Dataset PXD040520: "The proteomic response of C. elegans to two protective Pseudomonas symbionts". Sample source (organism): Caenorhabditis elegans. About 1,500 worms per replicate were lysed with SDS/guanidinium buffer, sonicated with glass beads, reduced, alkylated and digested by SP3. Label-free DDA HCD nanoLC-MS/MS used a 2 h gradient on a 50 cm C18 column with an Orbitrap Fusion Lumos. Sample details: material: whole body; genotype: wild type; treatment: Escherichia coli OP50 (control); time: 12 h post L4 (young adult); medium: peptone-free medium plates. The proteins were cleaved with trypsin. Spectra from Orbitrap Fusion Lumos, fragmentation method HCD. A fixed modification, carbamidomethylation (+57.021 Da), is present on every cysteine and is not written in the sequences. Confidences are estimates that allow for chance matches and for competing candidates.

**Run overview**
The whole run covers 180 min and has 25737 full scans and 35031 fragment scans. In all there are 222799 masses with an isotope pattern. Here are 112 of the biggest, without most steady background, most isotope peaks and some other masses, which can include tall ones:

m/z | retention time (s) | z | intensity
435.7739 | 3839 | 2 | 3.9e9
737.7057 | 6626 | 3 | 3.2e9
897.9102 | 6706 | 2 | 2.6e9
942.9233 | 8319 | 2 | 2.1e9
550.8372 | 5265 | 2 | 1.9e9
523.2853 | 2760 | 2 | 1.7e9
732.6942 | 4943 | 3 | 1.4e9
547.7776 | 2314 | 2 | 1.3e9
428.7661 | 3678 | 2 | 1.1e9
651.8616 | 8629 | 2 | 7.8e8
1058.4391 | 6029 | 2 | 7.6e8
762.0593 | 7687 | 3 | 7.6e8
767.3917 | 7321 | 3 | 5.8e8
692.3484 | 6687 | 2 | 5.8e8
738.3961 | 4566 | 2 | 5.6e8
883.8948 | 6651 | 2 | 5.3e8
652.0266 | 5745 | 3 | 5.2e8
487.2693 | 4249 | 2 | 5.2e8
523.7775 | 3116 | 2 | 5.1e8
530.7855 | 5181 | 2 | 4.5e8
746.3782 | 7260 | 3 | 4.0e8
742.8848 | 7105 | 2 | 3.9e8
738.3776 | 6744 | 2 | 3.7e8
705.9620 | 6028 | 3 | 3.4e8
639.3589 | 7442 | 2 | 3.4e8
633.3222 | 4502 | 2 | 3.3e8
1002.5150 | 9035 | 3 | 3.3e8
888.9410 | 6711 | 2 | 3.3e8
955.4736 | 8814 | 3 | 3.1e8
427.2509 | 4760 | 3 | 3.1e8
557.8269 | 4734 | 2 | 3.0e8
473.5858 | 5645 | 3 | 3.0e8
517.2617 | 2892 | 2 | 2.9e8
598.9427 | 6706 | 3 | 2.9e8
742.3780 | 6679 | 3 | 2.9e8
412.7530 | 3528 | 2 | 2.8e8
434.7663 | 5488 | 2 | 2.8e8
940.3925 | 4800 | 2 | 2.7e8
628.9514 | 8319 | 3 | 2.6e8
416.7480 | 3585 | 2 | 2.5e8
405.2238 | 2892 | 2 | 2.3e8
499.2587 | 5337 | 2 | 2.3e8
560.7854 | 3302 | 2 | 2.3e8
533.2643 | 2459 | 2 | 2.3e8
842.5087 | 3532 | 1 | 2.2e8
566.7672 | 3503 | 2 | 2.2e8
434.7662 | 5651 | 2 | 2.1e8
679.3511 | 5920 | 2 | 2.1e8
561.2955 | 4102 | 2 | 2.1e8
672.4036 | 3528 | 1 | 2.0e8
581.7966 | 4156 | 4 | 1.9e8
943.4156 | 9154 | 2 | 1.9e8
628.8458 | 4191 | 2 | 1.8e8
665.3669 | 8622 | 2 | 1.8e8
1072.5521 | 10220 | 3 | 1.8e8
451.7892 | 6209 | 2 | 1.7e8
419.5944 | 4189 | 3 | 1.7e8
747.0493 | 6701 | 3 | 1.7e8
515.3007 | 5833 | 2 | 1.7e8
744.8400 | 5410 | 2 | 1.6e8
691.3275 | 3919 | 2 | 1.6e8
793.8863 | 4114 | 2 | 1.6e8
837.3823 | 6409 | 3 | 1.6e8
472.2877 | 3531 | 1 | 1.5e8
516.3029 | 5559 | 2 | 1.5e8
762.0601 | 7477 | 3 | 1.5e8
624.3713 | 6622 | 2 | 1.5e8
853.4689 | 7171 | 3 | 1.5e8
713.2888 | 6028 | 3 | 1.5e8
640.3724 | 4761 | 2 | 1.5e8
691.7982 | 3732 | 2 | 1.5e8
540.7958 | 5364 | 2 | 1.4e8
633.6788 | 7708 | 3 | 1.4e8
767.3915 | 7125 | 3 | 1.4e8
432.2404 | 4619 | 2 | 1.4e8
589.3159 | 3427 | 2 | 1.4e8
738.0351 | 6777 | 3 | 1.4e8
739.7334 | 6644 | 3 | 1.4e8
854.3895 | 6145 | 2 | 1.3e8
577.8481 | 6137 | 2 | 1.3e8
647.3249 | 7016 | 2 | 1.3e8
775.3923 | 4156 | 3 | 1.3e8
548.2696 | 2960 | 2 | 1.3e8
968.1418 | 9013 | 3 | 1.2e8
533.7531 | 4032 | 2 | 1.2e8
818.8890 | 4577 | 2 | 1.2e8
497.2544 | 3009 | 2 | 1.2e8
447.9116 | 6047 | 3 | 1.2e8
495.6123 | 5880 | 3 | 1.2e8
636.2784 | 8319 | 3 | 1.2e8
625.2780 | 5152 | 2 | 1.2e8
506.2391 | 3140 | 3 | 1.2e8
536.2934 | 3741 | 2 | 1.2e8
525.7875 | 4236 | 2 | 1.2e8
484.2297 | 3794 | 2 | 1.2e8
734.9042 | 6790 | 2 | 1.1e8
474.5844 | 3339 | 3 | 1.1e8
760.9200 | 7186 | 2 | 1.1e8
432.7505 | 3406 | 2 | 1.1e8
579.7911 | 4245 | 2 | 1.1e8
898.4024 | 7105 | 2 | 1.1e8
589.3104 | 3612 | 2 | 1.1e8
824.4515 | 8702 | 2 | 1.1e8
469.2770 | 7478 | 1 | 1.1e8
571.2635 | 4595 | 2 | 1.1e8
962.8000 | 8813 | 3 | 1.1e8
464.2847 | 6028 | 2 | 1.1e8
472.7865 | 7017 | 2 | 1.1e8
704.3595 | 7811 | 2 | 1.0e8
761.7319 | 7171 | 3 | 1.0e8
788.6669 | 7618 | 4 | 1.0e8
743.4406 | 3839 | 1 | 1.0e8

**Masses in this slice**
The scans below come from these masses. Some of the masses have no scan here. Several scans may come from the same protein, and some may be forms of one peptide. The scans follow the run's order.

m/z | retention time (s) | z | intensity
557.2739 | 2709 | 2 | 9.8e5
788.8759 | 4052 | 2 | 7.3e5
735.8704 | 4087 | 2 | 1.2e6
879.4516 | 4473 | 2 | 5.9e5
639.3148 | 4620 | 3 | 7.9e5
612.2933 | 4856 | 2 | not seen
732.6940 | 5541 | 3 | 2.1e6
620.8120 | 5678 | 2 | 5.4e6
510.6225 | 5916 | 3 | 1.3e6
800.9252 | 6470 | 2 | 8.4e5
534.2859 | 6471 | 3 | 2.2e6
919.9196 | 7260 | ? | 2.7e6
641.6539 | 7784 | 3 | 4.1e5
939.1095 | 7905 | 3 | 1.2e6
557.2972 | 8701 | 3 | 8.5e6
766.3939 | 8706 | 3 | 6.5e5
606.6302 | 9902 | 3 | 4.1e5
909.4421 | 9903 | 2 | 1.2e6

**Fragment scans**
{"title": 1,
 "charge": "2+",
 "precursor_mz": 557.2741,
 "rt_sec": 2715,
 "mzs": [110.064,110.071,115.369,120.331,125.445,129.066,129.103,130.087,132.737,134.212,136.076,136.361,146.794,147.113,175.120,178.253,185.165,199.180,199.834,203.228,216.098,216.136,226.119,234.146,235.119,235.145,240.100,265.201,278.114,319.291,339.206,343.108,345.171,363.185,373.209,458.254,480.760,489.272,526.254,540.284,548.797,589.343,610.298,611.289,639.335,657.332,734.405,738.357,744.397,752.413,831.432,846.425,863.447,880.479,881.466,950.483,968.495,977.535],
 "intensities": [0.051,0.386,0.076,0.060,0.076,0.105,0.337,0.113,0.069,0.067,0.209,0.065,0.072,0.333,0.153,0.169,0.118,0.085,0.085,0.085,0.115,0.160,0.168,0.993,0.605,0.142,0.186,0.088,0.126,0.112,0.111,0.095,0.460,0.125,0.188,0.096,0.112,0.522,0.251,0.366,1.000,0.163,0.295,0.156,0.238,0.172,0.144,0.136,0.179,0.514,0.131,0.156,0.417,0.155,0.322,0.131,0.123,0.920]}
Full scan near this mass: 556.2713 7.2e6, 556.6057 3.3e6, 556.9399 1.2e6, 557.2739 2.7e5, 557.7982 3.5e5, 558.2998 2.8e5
Annotation: -
Candidates, best first: unassigned
Seems to contain ions of: HPQLLYESK [z=2] - y1 147.113, y2 234.146, b2 235.119, y3 363.185, y4 526.254, b5 589.343, y5 639.335, b6 752.413, y7 880.479, y8 977.535

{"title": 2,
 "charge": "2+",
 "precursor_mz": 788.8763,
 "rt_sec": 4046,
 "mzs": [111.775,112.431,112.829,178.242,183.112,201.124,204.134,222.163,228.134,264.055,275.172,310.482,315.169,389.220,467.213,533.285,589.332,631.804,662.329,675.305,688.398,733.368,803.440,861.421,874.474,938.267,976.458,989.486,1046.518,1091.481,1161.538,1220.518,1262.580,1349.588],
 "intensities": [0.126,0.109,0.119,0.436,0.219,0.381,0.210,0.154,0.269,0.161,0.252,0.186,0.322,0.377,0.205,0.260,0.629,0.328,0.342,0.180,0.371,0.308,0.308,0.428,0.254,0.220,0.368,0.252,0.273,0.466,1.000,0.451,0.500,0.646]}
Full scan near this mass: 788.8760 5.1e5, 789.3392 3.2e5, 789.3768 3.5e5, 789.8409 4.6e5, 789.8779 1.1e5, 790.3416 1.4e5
Annotation: {"204.134": "y2 +GK", "275.172": "y3 +A", "389.220": "y4 +N", "589.332": "y6 +SL", "688.398": "y7 +V", "803.440": "y8 +D", "874.474": "y9 +A", "989.486": "y10 +D", "1046.518": "y11 +G", "1161.538": "y12 +N[Deamidated]", "1262.580": "y13 +T", "631.804": "y13 2+", "675.305": "y14 2+ +S", "228.134": "b3 +AGV", "315.169": "b4 +S", "183.112": "SL-H2O internal", "201.124": "SL internal"}
Candidates, best first:
  AGVSTN[Deamidated]GDADVSLNAGK (0.99)

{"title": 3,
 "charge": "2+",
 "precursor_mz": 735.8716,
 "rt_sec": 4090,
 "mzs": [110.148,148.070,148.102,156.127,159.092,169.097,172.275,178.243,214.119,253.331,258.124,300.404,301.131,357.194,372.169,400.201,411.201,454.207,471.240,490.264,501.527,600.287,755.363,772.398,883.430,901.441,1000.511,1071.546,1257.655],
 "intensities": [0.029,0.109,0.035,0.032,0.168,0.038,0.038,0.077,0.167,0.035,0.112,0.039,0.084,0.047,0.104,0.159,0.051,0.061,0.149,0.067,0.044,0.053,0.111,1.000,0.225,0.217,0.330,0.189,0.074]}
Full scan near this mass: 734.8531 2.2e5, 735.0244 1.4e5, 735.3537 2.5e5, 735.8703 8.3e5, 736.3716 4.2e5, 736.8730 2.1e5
Annotation: {"490.264": "y4", "772.398": "y7 +PGQ", "901.441": "y8 +E", "1000.511": "y9 +V", "1071.546": "y10 +A", "214.119": "b2 +VN", "400.201": "b3 +W", "471.240": "b4 +A", "883.430": "y8-H2O", "454.207": "b4-NH3", "258.124": "WA internal", "301.131": "NW internal", "357.194": "WAV internal", "372.169": "NWA internal", "411.201": "PGQQ internal", "159.092": "immonium W"}
Candidates, best first:
  VNWAVEPGQQQSK (0.99)

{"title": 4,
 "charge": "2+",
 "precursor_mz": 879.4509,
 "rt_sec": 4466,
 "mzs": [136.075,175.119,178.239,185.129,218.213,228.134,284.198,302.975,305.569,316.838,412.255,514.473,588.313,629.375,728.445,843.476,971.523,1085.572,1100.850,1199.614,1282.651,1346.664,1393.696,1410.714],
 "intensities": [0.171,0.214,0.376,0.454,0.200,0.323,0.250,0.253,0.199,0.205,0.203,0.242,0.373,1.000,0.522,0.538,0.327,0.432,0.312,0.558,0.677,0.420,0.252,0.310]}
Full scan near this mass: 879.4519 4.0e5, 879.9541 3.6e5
Annotation: {"175.119": "y1 +R", "629.375": "y6", "728.445": "y7 +V", "843.476": "y8 +D", "971.523": "y9 +Q", "1085.572": "y10 +N", "1199.614": "y11 +N", "1346.664": "y12 +M[Oxidation]", "185.129": "b2 +AI", "284.198": "b3 +V", "412.255": "b4 +Q", "1282.651": "y12-CH4SO", "1410.714": "y13-CH4SO", "228.134": "VQ internal"}
Candidates, best first:
  AIVQM[Oxidation]NNQDVGGQLVR (0.99)

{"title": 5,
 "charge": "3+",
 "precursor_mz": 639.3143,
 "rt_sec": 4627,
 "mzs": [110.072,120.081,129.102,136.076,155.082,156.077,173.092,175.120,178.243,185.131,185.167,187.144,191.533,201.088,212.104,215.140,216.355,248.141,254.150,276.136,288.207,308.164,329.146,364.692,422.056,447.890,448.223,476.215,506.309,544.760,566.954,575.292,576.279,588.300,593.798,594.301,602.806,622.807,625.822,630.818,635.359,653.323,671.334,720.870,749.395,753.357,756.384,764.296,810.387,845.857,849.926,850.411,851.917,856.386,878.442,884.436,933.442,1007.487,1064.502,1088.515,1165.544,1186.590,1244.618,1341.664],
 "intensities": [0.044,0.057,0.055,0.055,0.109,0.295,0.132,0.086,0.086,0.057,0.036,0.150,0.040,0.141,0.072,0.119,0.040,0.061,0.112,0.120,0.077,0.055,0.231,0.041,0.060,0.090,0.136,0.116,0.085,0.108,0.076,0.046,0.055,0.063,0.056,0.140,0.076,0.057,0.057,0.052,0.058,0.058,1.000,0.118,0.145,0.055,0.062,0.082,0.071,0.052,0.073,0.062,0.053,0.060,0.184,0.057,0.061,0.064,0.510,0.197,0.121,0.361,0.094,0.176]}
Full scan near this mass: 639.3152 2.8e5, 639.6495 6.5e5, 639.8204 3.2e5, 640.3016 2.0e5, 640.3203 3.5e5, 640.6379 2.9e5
Annotation: {"156.077": "y1 +H", "884.436": "y7", "1088.515": "y9 +GF", "544.760": "y9 2+", "594.301": "y10 2+ +V", "1244.618": "y11 +G", "622.807": "y11 2+", "1341.664": "y12 +P", "671.334": "y12 2+", "720.870": "y13 2+ +V", "201.088": "b2 +AE", "329.146": "b3 +Q", "476.215": "b4 +F", "575.292": "b5 +V", "849.926": "y15-NH3 2+", "173.092": "a2", "448.223": "a4", "155.082": "PG internal", "248.141": "QF-CO internal", "254.150": "VPG internal", "276.136": "QF internal", "110.072": "immonium H", "120.081": "immonium F"}
Candidates, best first:
  AEQFVPGVGFEADREKH (0.99)

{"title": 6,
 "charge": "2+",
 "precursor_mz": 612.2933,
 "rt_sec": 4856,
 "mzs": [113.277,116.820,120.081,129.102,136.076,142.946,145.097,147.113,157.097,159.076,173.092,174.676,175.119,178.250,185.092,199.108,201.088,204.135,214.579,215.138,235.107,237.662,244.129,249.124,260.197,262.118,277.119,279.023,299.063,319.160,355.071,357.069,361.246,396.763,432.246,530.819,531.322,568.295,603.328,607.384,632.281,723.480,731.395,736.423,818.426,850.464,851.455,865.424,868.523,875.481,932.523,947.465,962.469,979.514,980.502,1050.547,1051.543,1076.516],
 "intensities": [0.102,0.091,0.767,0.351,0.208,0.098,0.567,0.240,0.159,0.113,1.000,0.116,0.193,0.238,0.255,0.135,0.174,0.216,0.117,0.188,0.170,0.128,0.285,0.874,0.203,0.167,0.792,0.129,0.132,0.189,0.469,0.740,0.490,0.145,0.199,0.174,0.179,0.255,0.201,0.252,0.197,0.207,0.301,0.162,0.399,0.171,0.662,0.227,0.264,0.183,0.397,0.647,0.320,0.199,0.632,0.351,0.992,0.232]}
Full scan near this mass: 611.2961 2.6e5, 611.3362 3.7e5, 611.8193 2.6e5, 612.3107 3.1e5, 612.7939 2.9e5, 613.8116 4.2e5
Annotation: {"147.113": "y1 +K", "204.135": "y2 +G", "319.160": "y3 +D", "432.246": "y4 +L", "731.395": "y7 +GIE", "818.426": "y8 +S", "947.465": "y9 +E", "1076.516": "y10 +E", "277.119": "b2 +FE", "129.102": "y1-H2O", "249.124": "a2", "120.081": "immonium F"}
Candidates, best first:
  FEESGIELDGK (0.99)

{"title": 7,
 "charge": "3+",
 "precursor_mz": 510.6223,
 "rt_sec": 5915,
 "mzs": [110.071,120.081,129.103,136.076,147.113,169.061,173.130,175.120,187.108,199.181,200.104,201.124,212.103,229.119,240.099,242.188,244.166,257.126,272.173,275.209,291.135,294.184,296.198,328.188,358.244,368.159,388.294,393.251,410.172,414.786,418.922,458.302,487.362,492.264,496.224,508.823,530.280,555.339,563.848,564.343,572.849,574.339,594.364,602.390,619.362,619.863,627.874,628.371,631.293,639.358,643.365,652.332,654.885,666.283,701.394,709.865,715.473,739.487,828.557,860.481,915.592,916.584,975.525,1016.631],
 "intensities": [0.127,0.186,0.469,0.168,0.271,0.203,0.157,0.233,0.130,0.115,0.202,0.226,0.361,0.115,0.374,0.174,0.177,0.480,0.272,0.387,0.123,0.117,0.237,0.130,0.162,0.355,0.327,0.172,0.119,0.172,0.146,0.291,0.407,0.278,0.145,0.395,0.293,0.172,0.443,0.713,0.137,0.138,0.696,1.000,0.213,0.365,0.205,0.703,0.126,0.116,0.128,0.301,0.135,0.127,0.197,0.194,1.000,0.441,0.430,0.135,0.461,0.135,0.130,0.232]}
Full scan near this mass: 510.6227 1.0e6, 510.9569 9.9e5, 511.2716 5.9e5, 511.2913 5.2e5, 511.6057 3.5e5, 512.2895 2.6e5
Annotation: {"147.113": "y1 +K", "275.209": "y2 +K", "388.294": "y3 +L", "487.362": "y4 +V", "602.390": "y5 +D", "715.473": "y6 +L", "358.244": "y6 2+", "828.557": "y7 +L", "414.786": "y7 2+", "915.592": "y8 +S", "458.302": "y8 2+", "1016.631": "y9 +T", "508.823": "y9 2+", "572.849": "y10 2+ +Q", "129.103": "y1-H2O", "563.848": "y10-H2O 2+", "564.343": "y10-NH3 2+", "627.874": "y11-H2O 2+", "628.371": "y11-NH3 2+", "169.061": "b2-H2O", "240.099": "b3-H2O", "368.159": "b4-H2O", "496.224": "b5-H2O", "173.130": "SL-CO internal", "200.104": "AQ internal", "201.124": "SL internal", "229.119": "LD internal", "242.188": "LK internal", "257.126": "QQ internal", "328.188": "LDV internal"}
Candidates, best first:
  EGAQQTSLLDVLKK (0.99)

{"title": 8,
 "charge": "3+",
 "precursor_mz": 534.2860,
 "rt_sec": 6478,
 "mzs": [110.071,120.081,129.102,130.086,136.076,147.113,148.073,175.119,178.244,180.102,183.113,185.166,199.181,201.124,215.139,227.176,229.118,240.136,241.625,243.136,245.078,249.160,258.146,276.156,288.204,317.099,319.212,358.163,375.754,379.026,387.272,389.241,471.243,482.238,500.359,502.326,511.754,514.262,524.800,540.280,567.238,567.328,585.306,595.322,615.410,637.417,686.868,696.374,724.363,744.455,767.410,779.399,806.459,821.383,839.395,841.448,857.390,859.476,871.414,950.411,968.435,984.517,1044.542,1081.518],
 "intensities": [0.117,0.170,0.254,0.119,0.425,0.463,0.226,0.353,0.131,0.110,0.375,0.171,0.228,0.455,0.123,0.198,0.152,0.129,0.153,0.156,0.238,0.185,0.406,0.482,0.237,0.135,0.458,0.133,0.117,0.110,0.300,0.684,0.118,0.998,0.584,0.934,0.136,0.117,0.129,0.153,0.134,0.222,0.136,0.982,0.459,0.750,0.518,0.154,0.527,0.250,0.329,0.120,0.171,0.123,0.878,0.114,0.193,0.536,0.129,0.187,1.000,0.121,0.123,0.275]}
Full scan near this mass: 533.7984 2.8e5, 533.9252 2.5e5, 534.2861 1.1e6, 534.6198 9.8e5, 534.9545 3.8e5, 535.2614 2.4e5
Annotation: {"147.113": "y1 +K", "276.156": "y2 +E", "389.241": "y3 +L", "502.326": "y4 +L", "615.410": "y5 +L", "744.455": "y6 +E", "859.476": "y7 +D", "686.868": "y11 2+", "229.118": "b2 +EV", "857.390": "b7", "129.102": "y1-H2O", "130.086": "y1-NH3", "258.146": "y2-H2O", "482.238": "b4-H2O", "241.625": "b4-H2O 2+", "595.322": "b5-H2O", "724.363": "b6-H2O", "839.395": "b7-H2O", "968.435": "b8-H2O", "1081.518": "b9-H2O", "201.124": "a2", "199.181": "LL-CO internal", "215.139": "LE-CO internal", "227.176": "LL internal", "243.136": "LE internal", "245.078": "ED internal", "358.163": "LED internal", "471.243": "DELL internal", "514.262": "DRLE internal"}
Candidates, best first:
  EVDRLEDELLLEK (0.99)

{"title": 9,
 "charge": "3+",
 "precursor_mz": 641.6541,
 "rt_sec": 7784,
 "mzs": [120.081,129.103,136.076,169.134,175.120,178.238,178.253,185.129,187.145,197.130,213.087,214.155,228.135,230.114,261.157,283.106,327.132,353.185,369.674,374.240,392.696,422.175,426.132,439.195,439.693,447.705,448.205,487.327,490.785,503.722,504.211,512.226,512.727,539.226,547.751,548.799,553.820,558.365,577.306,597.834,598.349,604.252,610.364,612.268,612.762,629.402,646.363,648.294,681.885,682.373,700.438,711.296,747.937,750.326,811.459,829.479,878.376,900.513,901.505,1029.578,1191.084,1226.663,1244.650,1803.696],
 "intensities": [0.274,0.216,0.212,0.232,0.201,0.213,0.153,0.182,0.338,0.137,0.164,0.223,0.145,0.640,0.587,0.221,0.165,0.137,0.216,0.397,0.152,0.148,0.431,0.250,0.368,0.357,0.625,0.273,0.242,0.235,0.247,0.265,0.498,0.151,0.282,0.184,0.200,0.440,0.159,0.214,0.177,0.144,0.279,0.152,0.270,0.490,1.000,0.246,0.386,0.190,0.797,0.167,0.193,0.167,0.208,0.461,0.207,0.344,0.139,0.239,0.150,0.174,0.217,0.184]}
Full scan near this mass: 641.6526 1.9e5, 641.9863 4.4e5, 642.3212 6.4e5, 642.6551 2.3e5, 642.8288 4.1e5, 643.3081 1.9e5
Annotation: -
Candidates, best first: none found

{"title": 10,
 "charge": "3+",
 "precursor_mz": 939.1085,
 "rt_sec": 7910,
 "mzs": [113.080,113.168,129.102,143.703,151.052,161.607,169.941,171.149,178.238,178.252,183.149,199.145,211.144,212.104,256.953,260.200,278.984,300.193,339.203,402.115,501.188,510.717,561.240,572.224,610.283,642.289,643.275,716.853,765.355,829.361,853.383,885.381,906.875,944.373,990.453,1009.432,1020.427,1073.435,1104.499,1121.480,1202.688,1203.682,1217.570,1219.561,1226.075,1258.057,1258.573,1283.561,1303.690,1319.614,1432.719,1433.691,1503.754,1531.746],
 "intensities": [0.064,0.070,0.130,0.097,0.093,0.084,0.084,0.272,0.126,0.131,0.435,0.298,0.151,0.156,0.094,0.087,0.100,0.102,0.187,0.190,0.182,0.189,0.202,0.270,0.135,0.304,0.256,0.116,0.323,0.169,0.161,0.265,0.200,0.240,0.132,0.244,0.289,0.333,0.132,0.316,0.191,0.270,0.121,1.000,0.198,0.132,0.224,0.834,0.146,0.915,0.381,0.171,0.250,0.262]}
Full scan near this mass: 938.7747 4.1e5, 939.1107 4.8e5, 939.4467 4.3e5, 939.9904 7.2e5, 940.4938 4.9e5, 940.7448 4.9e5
Annotation: -
Candidates, best first: unassigned

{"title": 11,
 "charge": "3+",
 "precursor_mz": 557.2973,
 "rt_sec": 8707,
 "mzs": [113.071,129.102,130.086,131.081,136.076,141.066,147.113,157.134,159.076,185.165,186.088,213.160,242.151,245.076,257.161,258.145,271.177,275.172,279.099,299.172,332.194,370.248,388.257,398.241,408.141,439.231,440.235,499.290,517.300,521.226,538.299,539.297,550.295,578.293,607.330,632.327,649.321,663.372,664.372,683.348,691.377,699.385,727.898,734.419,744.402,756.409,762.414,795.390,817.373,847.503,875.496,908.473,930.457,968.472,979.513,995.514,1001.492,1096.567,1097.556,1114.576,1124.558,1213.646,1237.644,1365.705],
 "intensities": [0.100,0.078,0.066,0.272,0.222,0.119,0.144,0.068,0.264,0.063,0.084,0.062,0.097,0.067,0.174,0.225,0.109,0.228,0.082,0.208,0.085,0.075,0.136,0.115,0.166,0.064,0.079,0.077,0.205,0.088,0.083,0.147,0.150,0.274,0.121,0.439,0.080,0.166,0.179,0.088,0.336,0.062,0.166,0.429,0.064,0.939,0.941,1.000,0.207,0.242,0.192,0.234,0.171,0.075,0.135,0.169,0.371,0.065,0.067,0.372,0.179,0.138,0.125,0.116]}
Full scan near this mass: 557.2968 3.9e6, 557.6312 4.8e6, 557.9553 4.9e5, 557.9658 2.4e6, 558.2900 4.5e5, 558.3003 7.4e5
Annotation: -
Candidates, best first: not identified

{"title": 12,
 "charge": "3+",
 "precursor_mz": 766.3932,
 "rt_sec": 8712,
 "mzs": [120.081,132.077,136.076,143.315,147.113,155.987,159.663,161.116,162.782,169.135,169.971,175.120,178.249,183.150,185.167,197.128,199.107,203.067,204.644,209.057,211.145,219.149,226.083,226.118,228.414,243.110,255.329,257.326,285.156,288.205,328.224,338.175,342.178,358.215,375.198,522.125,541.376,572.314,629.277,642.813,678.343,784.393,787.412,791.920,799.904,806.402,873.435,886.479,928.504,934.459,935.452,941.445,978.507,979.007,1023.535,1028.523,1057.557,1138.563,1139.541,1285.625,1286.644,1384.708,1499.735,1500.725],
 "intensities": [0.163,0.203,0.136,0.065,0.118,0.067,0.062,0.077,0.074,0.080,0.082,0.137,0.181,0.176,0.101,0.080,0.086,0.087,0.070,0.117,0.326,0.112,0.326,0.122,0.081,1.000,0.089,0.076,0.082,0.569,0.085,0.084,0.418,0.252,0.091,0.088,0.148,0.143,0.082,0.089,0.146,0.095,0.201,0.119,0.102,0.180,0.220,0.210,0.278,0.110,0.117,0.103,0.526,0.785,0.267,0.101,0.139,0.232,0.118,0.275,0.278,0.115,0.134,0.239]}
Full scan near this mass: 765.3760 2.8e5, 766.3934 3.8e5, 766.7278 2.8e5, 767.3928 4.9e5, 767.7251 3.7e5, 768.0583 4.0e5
Annotation: {"175.120": "y1 +R", "288.205": "y2 +I", "787.412": "y7", "886.479": "y8 +V", "1023.535": "y9 +H", "1138.563": "y10 +D", "1285.625": "y11 +F", "1384.708": "y12 +V", "1499.735": "y13 +D", "799.904": "y14 2+ +V", "873.435": "y15 2+ +F", "978.507": "y17 2+ +PL", "243.110": "b2 +NQ", "342.178": "b3 +V", "226.083": "b2-NH3", "169.135": "VP-CO internal", "183.150": "PL-CO internal", "197.128": "VP internal", "211.145": "PL internal", "358.215": "PLF internal", "572.314": "PLFVD internal", "120.081": "immonium F", "979.007": "y17 2+ isotope", "1500.725": "y13 isotope"}
Candidates, best first:
  NQVPLFVDVFDHVQQAGDIR (0.99)

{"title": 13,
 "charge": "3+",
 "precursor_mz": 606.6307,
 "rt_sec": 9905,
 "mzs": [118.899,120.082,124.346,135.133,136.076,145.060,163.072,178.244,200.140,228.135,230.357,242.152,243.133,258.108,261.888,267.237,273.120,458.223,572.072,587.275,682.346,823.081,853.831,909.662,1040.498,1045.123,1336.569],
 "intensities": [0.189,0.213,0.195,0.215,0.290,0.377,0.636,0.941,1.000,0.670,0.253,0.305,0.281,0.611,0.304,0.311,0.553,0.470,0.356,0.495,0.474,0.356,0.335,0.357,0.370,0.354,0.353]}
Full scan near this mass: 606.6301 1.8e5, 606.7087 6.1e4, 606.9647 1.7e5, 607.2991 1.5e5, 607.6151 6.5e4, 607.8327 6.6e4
Annotation: {"163.072": "y2 +GS", "228.135": "b2 +NL", "458.223": "b4 +TE", "587.275": "b5 +E", "145.060": "y2-H2O", "273.120": "y3-H2O", "682.346": "b6-H2O", "1040.498": "b9-H2O", "200.140": "a2", "243.133": "EI internal", "258.108": "EQ internal"}
Candidates, best first:
  NLTEEIEQTVQEIQGS (0.90)

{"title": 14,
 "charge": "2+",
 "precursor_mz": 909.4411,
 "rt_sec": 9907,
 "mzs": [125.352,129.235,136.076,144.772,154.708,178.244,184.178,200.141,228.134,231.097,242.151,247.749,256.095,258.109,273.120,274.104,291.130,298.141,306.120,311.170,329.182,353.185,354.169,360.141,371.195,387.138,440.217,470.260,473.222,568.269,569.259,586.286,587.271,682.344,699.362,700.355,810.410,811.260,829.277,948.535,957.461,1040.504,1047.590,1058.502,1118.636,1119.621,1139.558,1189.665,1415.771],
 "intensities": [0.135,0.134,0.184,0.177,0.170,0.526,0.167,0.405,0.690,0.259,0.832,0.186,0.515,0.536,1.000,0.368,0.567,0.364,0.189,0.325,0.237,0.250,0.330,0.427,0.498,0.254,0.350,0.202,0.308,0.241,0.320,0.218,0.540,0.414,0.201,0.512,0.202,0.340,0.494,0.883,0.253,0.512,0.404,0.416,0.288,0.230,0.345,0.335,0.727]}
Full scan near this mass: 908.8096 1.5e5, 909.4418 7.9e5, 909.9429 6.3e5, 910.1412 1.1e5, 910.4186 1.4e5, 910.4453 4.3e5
Annotation: {"291.130": "y3 +QGS", "228.134": "b2 +NL", "329.182": "b3 +T", "587.271": "b5 +EE", "700.355": "b6 +I", "957.461": "b8 +EQ", "1058.502": "b9 +T", "273.120": "y3-H2O", "274.104": "y3-NH3", "311.170": "b3-H2O", "440.217": "b4-H2O", "569.259": "b5-H2O", "682.344": "b6-H2O", "1040.504": "b9-H2O", "1139.558": "b10-H2O", "200.141": "a2", "353.185": "IEQ-H2O internal", "360.141": "TEE internal", "371.195": "IEQ internal", "470.260": "VQEI internal", "473.222": "LTEE internal"}
Candidates, best first:
  NLTEEIEQTVQEIQGS (0.90)

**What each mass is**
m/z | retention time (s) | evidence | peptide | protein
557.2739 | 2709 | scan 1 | unknown | -
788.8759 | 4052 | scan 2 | AGVSTN[Deamidated]GDADVSLNAGK | gop-3
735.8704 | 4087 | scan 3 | VNWAVEPGQQQSK | tiar-1
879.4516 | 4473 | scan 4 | AIVQM[Oxidation]NNQDVGGQLVR | tiar-1
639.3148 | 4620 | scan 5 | AEQFVPGVGFEADREKH | cox-6A
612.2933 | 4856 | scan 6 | FEESGIELDGK | mma-1
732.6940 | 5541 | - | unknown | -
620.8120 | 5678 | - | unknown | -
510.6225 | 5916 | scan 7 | EGAQQTSLLDVLKK | lev-11
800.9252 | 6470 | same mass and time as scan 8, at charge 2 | EVDRLEDELLLEK | lev-11
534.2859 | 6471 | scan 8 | EVDRLEDELLLEK | lev-11
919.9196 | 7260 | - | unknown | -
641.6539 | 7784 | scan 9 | unknown | -
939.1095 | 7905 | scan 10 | unknown | -
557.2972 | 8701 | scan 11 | unknown | -
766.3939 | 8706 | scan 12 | NQVPLFVDVFDHVQQAGDIR | mma-1
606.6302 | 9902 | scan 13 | NLTEEIEQTVQEIQGS | lev-11
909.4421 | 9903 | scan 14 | NLTEEIEQTVQEIQGS | lev-11

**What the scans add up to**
- Scans 3 and 4: 2 peptides of Cytotoxic granule-associated RNA binding protein tiar-1 (tiar-1, Q95QV8). These scans cover residues 116-128 and 291-306 of its 408 residues.
- Scans 6 and 12: 2 peptides of Leucine-rich PPR motif-containing protein, mitochondrial (mma-1, Q17974). These scans cover residues 188-198 and 436-455 of its 1058 residues.
- Scans 7, 8, 13 and 14: 3 peptides of Tropomyosin isoforms c/e (lev-11, Q27249). These scans cover residues 7-20, 224-236 and 241-256 of its 256 residues.